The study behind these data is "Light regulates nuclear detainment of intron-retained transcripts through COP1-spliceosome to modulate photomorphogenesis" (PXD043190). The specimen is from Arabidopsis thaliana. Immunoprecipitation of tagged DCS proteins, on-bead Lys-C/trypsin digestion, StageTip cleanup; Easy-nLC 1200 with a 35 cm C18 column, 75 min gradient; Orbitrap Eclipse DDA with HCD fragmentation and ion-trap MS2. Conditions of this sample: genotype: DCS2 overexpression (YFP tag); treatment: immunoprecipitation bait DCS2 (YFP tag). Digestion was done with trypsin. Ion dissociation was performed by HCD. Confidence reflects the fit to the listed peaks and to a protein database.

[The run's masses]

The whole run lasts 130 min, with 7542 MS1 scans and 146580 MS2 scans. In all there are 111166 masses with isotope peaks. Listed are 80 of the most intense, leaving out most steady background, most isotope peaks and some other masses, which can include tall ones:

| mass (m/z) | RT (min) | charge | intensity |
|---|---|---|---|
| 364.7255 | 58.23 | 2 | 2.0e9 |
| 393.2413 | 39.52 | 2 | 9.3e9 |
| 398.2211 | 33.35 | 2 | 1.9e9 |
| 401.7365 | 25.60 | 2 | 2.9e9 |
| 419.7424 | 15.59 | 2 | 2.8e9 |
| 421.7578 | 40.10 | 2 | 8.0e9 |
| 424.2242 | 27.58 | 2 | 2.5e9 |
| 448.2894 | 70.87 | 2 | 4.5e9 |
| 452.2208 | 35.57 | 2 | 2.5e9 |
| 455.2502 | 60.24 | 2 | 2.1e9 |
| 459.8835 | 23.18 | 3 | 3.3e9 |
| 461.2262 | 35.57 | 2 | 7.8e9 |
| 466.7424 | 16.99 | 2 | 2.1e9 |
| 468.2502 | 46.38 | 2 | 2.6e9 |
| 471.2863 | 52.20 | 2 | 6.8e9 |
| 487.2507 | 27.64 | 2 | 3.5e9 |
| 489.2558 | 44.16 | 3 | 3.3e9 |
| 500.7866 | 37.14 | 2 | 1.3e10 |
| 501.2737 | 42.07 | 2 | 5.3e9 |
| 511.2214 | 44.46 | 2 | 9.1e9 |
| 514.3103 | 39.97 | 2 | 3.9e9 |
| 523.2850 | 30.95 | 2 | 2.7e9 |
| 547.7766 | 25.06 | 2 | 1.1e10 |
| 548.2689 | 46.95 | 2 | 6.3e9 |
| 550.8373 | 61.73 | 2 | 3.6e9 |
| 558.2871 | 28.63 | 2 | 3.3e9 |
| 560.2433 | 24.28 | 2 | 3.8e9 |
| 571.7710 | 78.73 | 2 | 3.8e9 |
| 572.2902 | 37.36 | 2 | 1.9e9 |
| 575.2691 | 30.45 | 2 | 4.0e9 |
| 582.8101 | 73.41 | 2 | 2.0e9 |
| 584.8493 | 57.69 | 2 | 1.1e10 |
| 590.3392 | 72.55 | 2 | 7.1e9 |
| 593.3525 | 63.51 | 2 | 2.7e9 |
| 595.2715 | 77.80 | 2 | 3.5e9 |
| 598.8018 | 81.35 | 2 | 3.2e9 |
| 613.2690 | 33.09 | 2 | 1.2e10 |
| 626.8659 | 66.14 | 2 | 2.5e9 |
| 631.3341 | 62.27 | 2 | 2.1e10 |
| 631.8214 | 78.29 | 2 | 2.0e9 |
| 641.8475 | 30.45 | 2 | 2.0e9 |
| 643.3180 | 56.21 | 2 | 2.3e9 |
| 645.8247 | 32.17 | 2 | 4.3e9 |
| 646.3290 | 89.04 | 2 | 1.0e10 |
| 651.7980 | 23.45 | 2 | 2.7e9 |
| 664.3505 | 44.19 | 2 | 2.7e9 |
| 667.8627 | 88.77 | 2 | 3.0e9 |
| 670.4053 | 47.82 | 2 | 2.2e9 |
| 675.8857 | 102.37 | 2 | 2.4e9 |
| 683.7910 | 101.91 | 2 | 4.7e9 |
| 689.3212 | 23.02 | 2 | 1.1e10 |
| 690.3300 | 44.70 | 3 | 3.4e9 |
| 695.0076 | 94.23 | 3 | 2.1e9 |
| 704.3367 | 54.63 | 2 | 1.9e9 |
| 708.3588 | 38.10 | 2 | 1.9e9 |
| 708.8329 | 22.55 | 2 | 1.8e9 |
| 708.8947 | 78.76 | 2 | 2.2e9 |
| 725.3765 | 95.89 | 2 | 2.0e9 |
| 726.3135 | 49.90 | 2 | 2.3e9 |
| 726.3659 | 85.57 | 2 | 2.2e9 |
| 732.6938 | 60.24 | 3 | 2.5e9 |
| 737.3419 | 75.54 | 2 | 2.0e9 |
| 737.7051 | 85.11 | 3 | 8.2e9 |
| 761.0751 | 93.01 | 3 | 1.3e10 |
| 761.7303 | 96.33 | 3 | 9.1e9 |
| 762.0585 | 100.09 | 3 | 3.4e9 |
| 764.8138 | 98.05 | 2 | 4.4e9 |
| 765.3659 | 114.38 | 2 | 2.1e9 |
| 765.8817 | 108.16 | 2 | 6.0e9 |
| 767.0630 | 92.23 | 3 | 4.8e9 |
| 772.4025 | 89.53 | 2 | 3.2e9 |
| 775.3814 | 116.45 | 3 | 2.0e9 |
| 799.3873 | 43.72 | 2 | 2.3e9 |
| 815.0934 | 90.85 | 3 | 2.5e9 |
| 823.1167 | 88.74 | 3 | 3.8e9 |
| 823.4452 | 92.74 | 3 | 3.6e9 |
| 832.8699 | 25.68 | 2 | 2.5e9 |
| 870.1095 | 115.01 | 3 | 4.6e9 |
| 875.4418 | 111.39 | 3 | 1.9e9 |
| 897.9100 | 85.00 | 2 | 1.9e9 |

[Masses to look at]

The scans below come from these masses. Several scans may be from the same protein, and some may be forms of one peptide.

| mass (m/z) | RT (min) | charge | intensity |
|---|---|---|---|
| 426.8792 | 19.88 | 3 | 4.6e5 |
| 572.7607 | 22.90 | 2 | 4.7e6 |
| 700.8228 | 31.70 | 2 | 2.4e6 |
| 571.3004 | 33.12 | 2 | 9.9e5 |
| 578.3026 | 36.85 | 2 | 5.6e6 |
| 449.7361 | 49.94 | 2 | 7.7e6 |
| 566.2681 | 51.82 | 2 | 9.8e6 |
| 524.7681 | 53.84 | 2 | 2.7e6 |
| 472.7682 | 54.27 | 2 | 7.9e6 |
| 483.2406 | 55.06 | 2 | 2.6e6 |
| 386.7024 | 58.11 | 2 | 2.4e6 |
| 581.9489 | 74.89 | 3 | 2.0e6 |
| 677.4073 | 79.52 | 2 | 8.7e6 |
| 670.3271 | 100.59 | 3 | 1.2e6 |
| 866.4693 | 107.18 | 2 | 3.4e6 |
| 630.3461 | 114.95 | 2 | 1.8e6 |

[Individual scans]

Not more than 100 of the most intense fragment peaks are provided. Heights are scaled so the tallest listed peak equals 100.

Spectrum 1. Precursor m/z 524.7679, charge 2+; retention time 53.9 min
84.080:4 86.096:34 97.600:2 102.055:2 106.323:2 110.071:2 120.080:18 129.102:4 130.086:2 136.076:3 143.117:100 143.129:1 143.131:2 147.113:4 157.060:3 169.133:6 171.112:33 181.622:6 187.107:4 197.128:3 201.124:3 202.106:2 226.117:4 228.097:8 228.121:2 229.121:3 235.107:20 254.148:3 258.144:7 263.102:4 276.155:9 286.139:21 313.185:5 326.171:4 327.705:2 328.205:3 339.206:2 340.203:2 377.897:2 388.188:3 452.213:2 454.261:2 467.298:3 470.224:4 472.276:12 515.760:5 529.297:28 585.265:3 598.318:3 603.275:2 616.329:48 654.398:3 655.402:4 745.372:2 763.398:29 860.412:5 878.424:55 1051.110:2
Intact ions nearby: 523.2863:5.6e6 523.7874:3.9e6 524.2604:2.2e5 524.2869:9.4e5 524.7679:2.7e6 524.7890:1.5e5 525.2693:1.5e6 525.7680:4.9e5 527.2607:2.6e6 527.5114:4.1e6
Top hit: GLDFSGPVEK
How sure: 99%
Alternatives: none close
Protein: Magnesium-chelatase subunit ChlH, chloroplastic (CHLH, Q9FNB0)
Peak annotations:
mz,ion
143.117,a2
878.424,y8
616.329,y6
86.096,Imm-L/I
171.112,b2
763.398,y7
529.297,y5
286.139,b3
235.107,int. FS
120.080,Imm-F
472.276,y4
276.155,y2
258.144,a3
169.133,int. PV-CO
515.760,prec-H2O++
860.412,y8-H2O
147.113,y1
84.080,Imm-K-NH3
129.102,y1-H2O
326.171,int. PVE
263.102,int. DF
254.148,int. GPV
598.318,y6-H2O
197.128,int. PV
130.086,y1-NH3
102.055,Imm-E
454.261,y4-H2O

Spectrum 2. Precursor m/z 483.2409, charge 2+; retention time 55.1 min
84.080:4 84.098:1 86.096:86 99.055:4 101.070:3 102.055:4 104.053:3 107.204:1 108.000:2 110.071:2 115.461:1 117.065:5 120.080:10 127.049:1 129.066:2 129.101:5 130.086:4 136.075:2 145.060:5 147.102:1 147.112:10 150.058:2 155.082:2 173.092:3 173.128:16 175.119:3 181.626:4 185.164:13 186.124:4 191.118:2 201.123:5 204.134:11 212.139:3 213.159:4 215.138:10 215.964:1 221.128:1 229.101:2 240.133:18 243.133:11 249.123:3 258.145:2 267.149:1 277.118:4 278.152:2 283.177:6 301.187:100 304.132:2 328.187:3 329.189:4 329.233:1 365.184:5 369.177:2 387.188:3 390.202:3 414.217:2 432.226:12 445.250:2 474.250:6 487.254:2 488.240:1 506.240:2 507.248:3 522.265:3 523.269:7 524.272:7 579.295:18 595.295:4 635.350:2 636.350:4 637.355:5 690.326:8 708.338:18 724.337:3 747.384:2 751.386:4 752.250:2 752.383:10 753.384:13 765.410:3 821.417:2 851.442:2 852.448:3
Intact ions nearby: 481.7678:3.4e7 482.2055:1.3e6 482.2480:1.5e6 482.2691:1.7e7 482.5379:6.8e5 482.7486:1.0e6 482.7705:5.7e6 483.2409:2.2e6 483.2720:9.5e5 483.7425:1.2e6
Top hit: GSLEFMPGK
How sure: 99%
Alternatives: none close
Protein: Magnesium-chelatase subunit ChlH, chloroplastic (CHLH, Q9FNB0)
Peak annotations:
mz,ion
301.187,y3
86.096,Imm-L/I
708.338,y6
579.295,y5
240.133,b3-H2O
173.128,int. SL-CO
432.226,y4
204.134,y2
243.133,int. LE
120.080,Imm-F
147.112,y1
215.138,int. LE-CO
690.326,y6-H2O
283.177,y3-H2O
117.065,a2
129.101,y1-H2O
201.123,int. SL
145.060,b2
277.118,int. EF
130.086,y1-NH3
102.055,Imm-E
84.080,Imm-K-NH3
186.124,y2-H2O
249.123,int. EF-CO
390.202,int. LEF
104.053,Imm-M
387.188,b4
821.417,y7
258.145,b3
155.082,int. PG
369.177,b4-H2O
414.217,y4-H2O
229.101,int. MP
127.049,b2-H2O

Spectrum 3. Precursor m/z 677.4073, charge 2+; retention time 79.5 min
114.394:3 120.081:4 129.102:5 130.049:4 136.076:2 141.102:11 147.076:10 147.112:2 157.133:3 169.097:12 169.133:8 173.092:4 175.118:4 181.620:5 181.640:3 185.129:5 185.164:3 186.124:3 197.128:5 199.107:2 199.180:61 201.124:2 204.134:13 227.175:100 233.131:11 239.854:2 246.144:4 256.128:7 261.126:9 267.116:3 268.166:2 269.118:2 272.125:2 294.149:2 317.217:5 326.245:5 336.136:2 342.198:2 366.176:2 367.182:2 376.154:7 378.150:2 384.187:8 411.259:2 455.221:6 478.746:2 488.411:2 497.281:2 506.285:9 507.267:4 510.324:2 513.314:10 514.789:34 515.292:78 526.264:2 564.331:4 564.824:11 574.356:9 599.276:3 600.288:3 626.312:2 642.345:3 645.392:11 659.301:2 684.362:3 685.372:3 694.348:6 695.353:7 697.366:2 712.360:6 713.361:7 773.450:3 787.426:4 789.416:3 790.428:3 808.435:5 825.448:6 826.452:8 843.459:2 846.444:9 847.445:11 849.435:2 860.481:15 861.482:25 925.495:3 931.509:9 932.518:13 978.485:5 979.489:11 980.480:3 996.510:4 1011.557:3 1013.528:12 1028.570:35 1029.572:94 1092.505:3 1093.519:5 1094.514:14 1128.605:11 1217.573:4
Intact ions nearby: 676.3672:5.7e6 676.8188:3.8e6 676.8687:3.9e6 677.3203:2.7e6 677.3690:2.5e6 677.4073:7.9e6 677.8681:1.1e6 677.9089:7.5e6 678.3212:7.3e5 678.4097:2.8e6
Top hit: LLVPASQAGSLIGK
How sure: 99%
Alternatives: none close
Protein: Flowering locus K homology domain (FLK, Q9SR13)
Peak annotations:
mz,ion
227.175,b2
199.180,a2
1028.570,y11
514.789,y11++
860.481,y9
204.134,y2
645.392,y7
574.356,y6
384.187,int. PASQ
256.128,int. PAS
455.221,int. PASQA
326.245,b3
317.217,y3
129.102,y1-H2O
186.124,y2-H2O
773.450,y8
268.166,int. VPA
843.459,y9-NH3
147.112,y1

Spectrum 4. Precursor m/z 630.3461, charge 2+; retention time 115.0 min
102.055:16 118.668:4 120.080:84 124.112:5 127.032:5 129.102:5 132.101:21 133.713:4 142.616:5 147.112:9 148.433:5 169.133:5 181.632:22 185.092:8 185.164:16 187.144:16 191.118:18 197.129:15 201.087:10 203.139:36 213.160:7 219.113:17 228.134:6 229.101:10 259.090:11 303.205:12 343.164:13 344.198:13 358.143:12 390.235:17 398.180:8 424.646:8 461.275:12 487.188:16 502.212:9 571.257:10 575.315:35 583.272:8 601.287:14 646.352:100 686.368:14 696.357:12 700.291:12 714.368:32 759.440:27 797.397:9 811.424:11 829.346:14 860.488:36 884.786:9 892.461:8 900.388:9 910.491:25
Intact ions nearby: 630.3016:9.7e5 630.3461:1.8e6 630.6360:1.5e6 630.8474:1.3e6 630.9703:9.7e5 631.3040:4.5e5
Top hit: VLGSEDLPVFAL
How sure: 99%
Alternatives: none close
Protein: Flowering locus K homology domain (FLK, Q9SR13)
Peak annotations:
mz,ion
120.080,Imm-F
203.139,y2
714.368,b7
910.491,b9
132.101,y1
185.164,a2
102.055,Imm-E
601.287,b6
344.198,int. PVF
696.357,b7-H2O
811.424,b8
583.272,b6-H2O
213.160,b2

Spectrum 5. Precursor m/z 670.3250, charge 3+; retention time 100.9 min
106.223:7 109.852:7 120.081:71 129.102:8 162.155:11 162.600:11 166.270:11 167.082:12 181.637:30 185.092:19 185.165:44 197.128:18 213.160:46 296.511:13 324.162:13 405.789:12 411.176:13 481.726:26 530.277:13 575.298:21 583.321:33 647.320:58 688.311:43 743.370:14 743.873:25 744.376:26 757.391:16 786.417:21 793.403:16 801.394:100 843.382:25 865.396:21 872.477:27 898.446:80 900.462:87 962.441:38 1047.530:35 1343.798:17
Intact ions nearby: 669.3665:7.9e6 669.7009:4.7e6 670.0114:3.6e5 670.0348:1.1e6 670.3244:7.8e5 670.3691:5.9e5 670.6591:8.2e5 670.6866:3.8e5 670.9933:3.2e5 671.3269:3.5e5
Top hit: DRMDAVLVFPSMPEVM[Oxidation]R
How sure: 90%
Alternatives: none close
Protein: Magnesium-chelatase subunit ChlH, chloroplastic (CHLH, Q9FNB0)
Peak annotations:
mz,ion
801.394,b7
900.462,b8
898.446,y8-CH4SO
120.081,Imm-F
647.320,y5
213.160,int. VL
185.165,int. VL-CO
688.311,b6
962.441,y8
1047.530,b9
583.321,y5-CH4SO
481.726,y8++
865.396,y7
185.092,int. PS
324.162,y5++
167.082,int. PS-H2O

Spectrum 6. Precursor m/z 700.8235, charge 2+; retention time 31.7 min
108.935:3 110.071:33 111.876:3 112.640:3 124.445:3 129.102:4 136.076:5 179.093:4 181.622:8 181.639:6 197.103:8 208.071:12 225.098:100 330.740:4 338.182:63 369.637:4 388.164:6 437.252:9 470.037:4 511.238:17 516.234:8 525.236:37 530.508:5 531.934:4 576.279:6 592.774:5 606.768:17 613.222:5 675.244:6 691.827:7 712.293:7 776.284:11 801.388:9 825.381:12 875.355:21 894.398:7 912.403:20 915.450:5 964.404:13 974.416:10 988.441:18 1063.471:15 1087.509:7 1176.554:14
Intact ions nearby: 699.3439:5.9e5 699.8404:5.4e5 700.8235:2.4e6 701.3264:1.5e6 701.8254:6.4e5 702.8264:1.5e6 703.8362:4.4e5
Top hit: SHIVTGDDSHYVA
How sure: 99%
Alternatives: none close
Protein: Magnesium-chelatase subunit ChlH, chloroplastic (CHLH, Q9FNB0)
Peak annotations:
mz,ion
225.098,b2
338.182,b3
525.236,b10++
110.071,Imm-H
912.403,b9
606.768,b11++
1063.471,y10
1176.554,y11
964.404,y9
825.381,b8
437.252,b4
197.103,a2
516.234,b10-H2O++
894.398,b9-H2O
691.827,prec-H2O++
388.164,int. SHY
576.279,y5
136.076,Imm-Y

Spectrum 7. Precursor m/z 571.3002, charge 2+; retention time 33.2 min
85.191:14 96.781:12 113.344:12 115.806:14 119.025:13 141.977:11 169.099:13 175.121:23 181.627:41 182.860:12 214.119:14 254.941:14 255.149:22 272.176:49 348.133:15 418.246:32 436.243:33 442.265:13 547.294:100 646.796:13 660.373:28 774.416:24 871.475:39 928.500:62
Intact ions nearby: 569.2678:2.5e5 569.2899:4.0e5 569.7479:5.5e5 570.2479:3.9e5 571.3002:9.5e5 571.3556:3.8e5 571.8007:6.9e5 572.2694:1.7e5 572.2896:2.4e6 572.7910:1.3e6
Top hit: VNGPNIETAAR
How sure: 99%
Alternatives: none close
Protein: 25.3 kDa vesicle transport protein SEC22-1 (SEC221, Q94AU2)
Peak annotations:
mz,ion
547.294,y5
928.500,y9
871.475,y8
436.243,y8++
418.246,y4
660.373,y6
774.416,y7
175.121,y1
214.119,b2

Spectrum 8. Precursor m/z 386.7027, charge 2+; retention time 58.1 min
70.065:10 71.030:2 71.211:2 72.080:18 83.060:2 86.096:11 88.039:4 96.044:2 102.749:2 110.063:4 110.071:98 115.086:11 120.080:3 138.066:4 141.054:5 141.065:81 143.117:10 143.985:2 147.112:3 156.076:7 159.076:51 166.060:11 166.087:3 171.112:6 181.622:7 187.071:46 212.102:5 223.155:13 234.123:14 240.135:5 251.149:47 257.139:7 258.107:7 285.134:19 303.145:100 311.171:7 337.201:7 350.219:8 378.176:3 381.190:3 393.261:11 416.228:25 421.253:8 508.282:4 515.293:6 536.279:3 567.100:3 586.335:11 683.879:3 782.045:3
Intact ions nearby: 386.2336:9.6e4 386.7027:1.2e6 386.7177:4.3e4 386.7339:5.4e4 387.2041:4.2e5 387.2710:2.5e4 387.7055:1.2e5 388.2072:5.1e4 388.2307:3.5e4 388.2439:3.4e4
Top hit: ADAVLHF
How sure: 98%
Alternatives: none close
Protein: Magnesium-chelatase subunit ChlH, chloroplastic (CHLH, Q9FNB0)
Peak annotations:
mz,ion
303.145,y2
110.071,Imm-H
159.076,a2
251.149,int. LH
187.071,b2
416.228,y3
285.134,y2-H2O
72.080,Imm-V
223.155,int. LH-CO
586.335,y5
86.096,Imm-L/I
143.117,int. AV-CO
421.253,int. AVLH
350.219,int. VLH
258.107,b3
515.293,y4
171.112,int. AV
88.039,Imm-D
166.087,y1
120.080,Imm-F

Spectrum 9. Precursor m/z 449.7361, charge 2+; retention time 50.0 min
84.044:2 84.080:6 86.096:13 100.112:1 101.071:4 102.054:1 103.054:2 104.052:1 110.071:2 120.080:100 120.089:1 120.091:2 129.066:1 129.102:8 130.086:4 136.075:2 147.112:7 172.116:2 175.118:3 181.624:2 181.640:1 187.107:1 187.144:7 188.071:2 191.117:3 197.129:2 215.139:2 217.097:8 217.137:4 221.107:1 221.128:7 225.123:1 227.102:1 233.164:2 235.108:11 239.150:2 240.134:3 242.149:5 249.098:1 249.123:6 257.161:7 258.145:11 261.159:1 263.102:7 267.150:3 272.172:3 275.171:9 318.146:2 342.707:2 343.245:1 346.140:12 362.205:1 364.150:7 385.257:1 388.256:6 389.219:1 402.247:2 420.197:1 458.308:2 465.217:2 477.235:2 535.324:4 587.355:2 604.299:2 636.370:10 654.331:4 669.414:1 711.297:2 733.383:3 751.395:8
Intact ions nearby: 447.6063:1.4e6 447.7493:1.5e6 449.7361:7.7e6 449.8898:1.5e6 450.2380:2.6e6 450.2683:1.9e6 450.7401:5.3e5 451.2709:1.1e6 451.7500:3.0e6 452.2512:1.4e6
Top hit: FDTFIQK
How sure: 95%
Alternatives: none close
Protein: 25.3 kDa vesicle transport protein SEC22-1 (SEC221, Q94AU2)
Peak annotations:
mz,ion
120.080,Imm-F
86.096,Imm-L/I
346.140,b3-H2O
235.108,a2
258.145,y2-NH3
636.370,y5
275.171,y2
129.102,y1-H2O
751.395,y6
257.161,y2-H2O
263.102,b2
364.150,b3
147.112,y1
221.128,int. TF-CO
249.123,int. TF
84.080,Imm-K-NH3
388.256,y3
242.149,int. IQ
130.086,y1-NH3
535.324,y4
101.071,Imm-Q
733.383,y6-H2O
84.044,Imm-Q-NH3
477.235,int. DTFI
233.164,int. FI-CO
362.205,int. TFI
261.159,int. FI
389.219,int. FIQ

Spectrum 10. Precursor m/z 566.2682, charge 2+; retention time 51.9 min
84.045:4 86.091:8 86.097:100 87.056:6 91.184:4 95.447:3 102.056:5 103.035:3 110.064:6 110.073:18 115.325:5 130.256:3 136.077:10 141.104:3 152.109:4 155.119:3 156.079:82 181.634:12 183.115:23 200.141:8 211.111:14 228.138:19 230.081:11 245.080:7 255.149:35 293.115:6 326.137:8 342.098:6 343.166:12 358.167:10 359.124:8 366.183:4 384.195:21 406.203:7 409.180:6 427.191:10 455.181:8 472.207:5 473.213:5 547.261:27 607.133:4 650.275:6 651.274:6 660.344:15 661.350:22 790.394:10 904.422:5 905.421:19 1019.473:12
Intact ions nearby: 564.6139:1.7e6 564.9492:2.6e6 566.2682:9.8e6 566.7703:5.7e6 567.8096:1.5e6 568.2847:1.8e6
Top hit: LNDELYEVH
How sure: 99%
Alternatives: none close
Protein: 25.3 kDa vesicle transport protein SEC22-1 (SEC221, Q94AU2)
Peak annotations:
mz,ion
86.097,Imm-L/I
156.079,y1
255.149,y2
547.261,y4
384.195,y3
228.138,b2
110.073,Imm-H
660.344,y5
211.111,b2-NH3
343.166,b3
230.081,int. ND
358.167,int. DEL
136.077,Imm-Y
455.181,b4-NH3
200.141,a2
359.124,int. NDE
326.137,b3-NH3
245.080,int. DE
406.203,int. ELY
293.115,int. YE
87.056,Imm-N
102.056,Imm-E
904.422,y7
472.207,b4
84.045,Imm-E-H2O
366.183,y3-H2O

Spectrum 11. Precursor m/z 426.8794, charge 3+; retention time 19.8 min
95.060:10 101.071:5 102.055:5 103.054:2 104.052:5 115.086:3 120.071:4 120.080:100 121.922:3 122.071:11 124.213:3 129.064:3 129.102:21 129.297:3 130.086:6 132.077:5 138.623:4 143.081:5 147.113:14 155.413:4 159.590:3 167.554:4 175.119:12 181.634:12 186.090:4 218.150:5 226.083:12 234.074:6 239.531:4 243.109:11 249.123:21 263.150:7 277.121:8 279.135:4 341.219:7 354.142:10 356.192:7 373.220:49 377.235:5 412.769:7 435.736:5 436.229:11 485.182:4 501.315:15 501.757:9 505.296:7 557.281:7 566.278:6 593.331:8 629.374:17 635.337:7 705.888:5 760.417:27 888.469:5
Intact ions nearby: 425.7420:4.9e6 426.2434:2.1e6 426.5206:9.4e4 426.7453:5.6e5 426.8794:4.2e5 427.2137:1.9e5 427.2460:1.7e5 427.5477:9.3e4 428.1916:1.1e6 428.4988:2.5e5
Top hit: FENQMQKPTR
How sure: 99%
Alternatives: none close
Protein: Flowering locus K homology domain (FLK, Q9SR13)
Peak annotations:
mz,ion
120.080,Imm-F
373.220,y3
760.417,y6
249.123,a2
629.374,y5
501.315,y4
175.119,y1
243.109,int. NQ
436.229,y7-NH3++
501.757,y8++
277.121,b2
557.281,y9-H2O++
356.192,y3-NH3
566.278,y9++
888.469,y7
102.055,Imm-E
101.071,Imm-Q
104.052,Imm-M
435.736,y7-H2O++

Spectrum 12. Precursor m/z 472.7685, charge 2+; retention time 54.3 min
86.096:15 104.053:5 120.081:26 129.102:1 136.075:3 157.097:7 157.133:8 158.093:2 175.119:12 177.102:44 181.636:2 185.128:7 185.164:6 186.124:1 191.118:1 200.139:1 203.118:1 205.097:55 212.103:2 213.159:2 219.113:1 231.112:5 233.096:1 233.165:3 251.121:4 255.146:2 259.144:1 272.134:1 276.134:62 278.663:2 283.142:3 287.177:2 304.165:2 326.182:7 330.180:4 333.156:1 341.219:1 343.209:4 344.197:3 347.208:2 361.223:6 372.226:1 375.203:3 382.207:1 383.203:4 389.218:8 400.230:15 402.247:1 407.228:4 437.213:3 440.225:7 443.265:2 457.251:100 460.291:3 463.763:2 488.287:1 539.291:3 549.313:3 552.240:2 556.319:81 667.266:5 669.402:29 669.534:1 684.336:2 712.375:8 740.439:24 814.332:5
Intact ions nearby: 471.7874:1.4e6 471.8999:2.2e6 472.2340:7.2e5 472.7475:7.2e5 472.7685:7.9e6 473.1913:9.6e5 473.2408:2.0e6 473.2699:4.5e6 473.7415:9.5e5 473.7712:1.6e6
Top hit: GFALVGGPAR
How sure: 99%
Alternatives: none close
Protein: Magnesium-chelatase subunit ChlH, chloroplastic (CHLH, Q9FNB0)
Peak annotations:
mz,ion
457.251,y5
556.319,y6
276.134,b3
205.097,b2
177.102,a2
669.402,y7
120.081,Imm-F
740.439,y8
86.096,Imm-L/I
400.230,y4
175.119,y1
389.218,b4
157.133,int. AL-CO
157.097,int. VG
185.128,int. AL
326.182,y3-NH3
440.225,y5-NH3
361.223,a4
185.164,int. LV-CO
343.209,y3
383.203,y4-NH3
283.142,int. GGPA
460.291,a5
539.291,y6-NH3
212.103,int. GGP
463.763,prec-H2O++
213.159,int. LV
278.663,y6++
158.093,y1-NH3
341.219,int. ALVG
219.113,int. FA
191.118,int. FA-CO
129.102,int. VG-CO
488.287,b5

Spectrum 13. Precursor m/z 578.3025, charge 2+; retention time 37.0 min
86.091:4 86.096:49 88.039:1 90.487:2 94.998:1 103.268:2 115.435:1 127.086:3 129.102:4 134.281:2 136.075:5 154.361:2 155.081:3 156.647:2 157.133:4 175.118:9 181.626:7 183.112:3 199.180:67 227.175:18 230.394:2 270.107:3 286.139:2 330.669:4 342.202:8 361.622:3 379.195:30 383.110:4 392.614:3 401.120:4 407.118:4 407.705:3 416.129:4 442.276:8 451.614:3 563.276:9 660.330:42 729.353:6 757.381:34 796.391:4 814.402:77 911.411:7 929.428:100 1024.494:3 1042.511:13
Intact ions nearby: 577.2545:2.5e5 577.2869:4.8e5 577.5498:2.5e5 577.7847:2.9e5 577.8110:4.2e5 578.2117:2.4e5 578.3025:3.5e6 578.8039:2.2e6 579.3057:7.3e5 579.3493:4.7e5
Top hit: ILDGPPGTTER
How sure: 99%
Alternatives: none close
Protein: Flowering locus K homology domain (FLK, Q9SR13)
Peak annotations:
mz,ion
929.428,y9
814.402,y8
199.180,a2
86.096,Imm-L/I
660.330,y6
757.381,y7
379.195,y7++
227.175,b2
1042.511,y10
175.118,y1
563.276,y5
342.202,b3
911.411,y9-H2O
330.669,y6++
796.391,y8-H2O
127.086,int. GP-CO
1024.494,y10-H2O
155.081,int. GP
407.705,y8++
270.107,int. DGP
286.139,int. LDG
88.039,Imm-D

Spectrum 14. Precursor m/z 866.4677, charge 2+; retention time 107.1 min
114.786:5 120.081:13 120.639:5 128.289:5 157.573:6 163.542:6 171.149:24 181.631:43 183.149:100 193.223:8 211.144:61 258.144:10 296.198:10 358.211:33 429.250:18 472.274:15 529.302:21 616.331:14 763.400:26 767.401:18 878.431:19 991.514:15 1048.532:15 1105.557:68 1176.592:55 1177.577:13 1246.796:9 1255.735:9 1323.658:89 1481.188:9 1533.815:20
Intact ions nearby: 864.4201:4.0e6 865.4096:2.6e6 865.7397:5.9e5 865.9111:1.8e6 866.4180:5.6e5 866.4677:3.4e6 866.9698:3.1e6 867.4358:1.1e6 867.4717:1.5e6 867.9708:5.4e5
Compared with scan 1, the neutral mass is about 683.40 Da heavier. Shared peaks include scan 1's y4, y5, y6, y7 and y8.
Top hit: VVPIFAGGLDFSGPVEK
How sure: 99%
Alternatives: none close
Protein: Magnesium-chelatase subunit ChlH, chloroplastic (CHLH, Q9FNB0)
Peak annotations:
mz,ion
183.149,int. PI-CO
1323.658,y13
1105.557,y11
211.144,int. PI
1176.592,y12
358.211,int. PIF
763.400,y7
171.149,a2
529.302,y5
1533.815,y15
878.431,y8
767.401,y15++
429.250,int. PIFA
1048.532,y10
472.274,y4
991.514,y9
616.331,y6
120.081,Imm-F
258.144,y2-H2O
296.198,b3

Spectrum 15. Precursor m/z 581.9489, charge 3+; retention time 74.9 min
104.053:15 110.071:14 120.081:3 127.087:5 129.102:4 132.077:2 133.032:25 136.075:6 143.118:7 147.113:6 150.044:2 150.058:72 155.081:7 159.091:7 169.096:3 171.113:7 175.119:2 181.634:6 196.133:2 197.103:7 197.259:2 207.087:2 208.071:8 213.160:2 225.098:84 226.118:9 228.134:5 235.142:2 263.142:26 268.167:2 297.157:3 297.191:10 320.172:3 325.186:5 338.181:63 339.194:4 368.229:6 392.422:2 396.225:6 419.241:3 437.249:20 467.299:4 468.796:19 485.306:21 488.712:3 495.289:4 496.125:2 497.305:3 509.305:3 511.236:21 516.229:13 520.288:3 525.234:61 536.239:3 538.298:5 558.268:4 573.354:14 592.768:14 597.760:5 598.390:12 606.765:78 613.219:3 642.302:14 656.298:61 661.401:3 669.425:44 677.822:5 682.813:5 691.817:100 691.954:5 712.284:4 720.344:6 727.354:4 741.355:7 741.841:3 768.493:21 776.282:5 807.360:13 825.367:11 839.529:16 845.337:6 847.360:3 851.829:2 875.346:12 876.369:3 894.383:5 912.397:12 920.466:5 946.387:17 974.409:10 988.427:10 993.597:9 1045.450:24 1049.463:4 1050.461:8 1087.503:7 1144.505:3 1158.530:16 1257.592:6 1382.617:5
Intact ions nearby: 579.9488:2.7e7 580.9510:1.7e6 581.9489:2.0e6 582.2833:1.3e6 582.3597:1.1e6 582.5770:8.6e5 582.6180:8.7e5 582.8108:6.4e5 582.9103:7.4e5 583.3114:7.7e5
Compared with scan 6, the neutral mass is about 343.19 Da heavier. The peaks in common include that scan's b2, b3, b4, b8, b9, b10++ and b11++.
Top hit: SHIVTGDDSHYVAVIM
How sure: 99%
Alternatives: none close
Protein: Magnesium-chelatase subunit ChlH, chloroplastic (CHLH, Q9FNB0)
Peak annotations:
mz,ion
691.817,b13++
225.098,b2
606.765,b11++
150.058,y1
338.181,b3
656.298,b12++
525.234,b10++
263.142,y2
437.249,b4
104.053,Imm-M
110.071,Imm-H
516.229,b10-H2O++
807.360,b8-H2O
912.397,b9
825.367,b8
171.113,int. VA
143.118,int. VA-CO
197.103,a2
741.355,b14++
136.075,Imm-Y
597.760,b11-H2O++
538.298,b5
894.383,b9-H2O
1382.617,b13
682.813,b13-H2O++
1049.463,b10
520.288,b5-H2O
419.241,b4-H2O
320.172,b3-H2O
207.087,b2-H2O
213.160,int. IV

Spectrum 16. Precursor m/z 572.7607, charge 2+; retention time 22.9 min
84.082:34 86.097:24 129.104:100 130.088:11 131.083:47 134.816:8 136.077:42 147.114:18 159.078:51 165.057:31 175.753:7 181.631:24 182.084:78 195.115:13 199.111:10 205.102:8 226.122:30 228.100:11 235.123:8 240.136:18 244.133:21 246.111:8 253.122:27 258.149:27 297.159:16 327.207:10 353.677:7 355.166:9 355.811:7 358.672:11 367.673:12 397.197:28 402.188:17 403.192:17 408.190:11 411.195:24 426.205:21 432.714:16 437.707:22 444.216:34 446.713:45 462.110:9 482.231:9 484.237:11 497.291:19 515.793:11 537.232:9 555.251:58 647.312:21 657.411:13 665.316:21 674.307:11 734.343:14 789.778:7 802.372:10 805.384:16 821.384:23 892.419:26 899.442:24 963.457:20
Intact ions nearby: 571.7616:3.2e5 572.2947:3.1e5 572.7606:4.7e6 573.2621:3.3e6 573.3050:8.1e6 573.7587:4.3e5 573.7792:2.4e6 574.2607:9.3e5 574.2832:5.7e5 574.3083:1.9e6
Top hit: SASPHHGFAAY
How sure: 99%
Alternatives: none close
Protein: Magnesium-chelatase subunit ChlH, chloroplastic (CHLH, Q9FNB0)
Peak annotations:
mz,ion
182.084,y1
159.078,b2
131.083,a2
446.713,b9++
136.077,Imm-Y
253.122,y2
892.419,b9
411.195,b8++
821.384,b8
437.707,b9-H2O++
665.316,y6
647.312,int. PHHGFA
963.457,b10
402.188,b8-H2O++
674.307,b7
228.100,b3-H2O
802.372,y7
482.231,b10++
246.111,b3

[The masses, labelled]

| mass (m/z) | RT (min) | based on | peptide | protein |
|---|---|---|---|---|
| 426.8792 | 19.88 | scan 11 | FENQMQKPTR | FLK |
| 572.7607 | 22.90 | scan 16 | SASPHHGFAAY | CHLH |
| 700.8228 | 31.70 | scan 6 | SHIVTGDDSHYVA | CHLH |
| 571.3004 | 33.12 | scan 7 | VNGPNIETAAR | SEC221 |
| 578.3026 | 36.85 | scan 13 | ILDGPPGTTER | FLK |
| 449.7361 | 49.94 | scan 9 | FDTFIQK | SEC221 |
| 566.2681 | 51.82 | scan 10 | LNDELYEVH | SEC221 |
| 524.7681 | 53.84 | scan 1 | GLDFSGPVEK | CHLH |
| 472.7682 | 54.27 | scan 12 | GFALVGGPAR | CHLH |
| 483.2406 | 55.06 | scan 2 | GSLEFMPGK | CHLH |
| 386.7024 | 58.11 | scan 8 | ADAVLHF | CHLH |
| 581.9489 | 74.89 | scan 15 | SHIVTGDDSHYVAVIM | CHLH |
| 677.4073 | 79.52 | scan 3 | LLVPASQAGSLIGK | FLK |
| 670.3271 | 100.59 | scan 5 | DRMDAVLVFPSMPEVM[Oxidation]R | CHLH |
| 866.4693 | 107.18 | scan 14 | VVPIFAGGLDFSGPVEK | CHLH |
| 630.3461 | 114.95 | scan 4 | VLGSEDLPVFAL | FLK |

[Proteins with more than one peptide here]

- Scans 1, 2, 5, 6, 8, 12, 14, 15 and 16: 9 peptides of Magnesium-chelatase subunit ChlH, chloroplastic (CHLH, Q9FNB0). These scans cover residues 161-177, 331-346, 355-371, 391-400, 639-649, 659-665 and 669-677 of its 1381 residues.
- Scans 3, 4, 11 and 13: 4 peptides of Flowering locus K homology domain (FLK, Q9SR13). These scans cover residues 222-232, 281-294, 312-323 and 362-371 of its 577 residues.
- Scans 7, 9 and 10: 3 peptides of 25.3 kDa vesicle transport protein SEC22-1 (SEC221, Q94AU2). These scans cover residues 99-109, 116-122 and 139-147 of its 218 residues.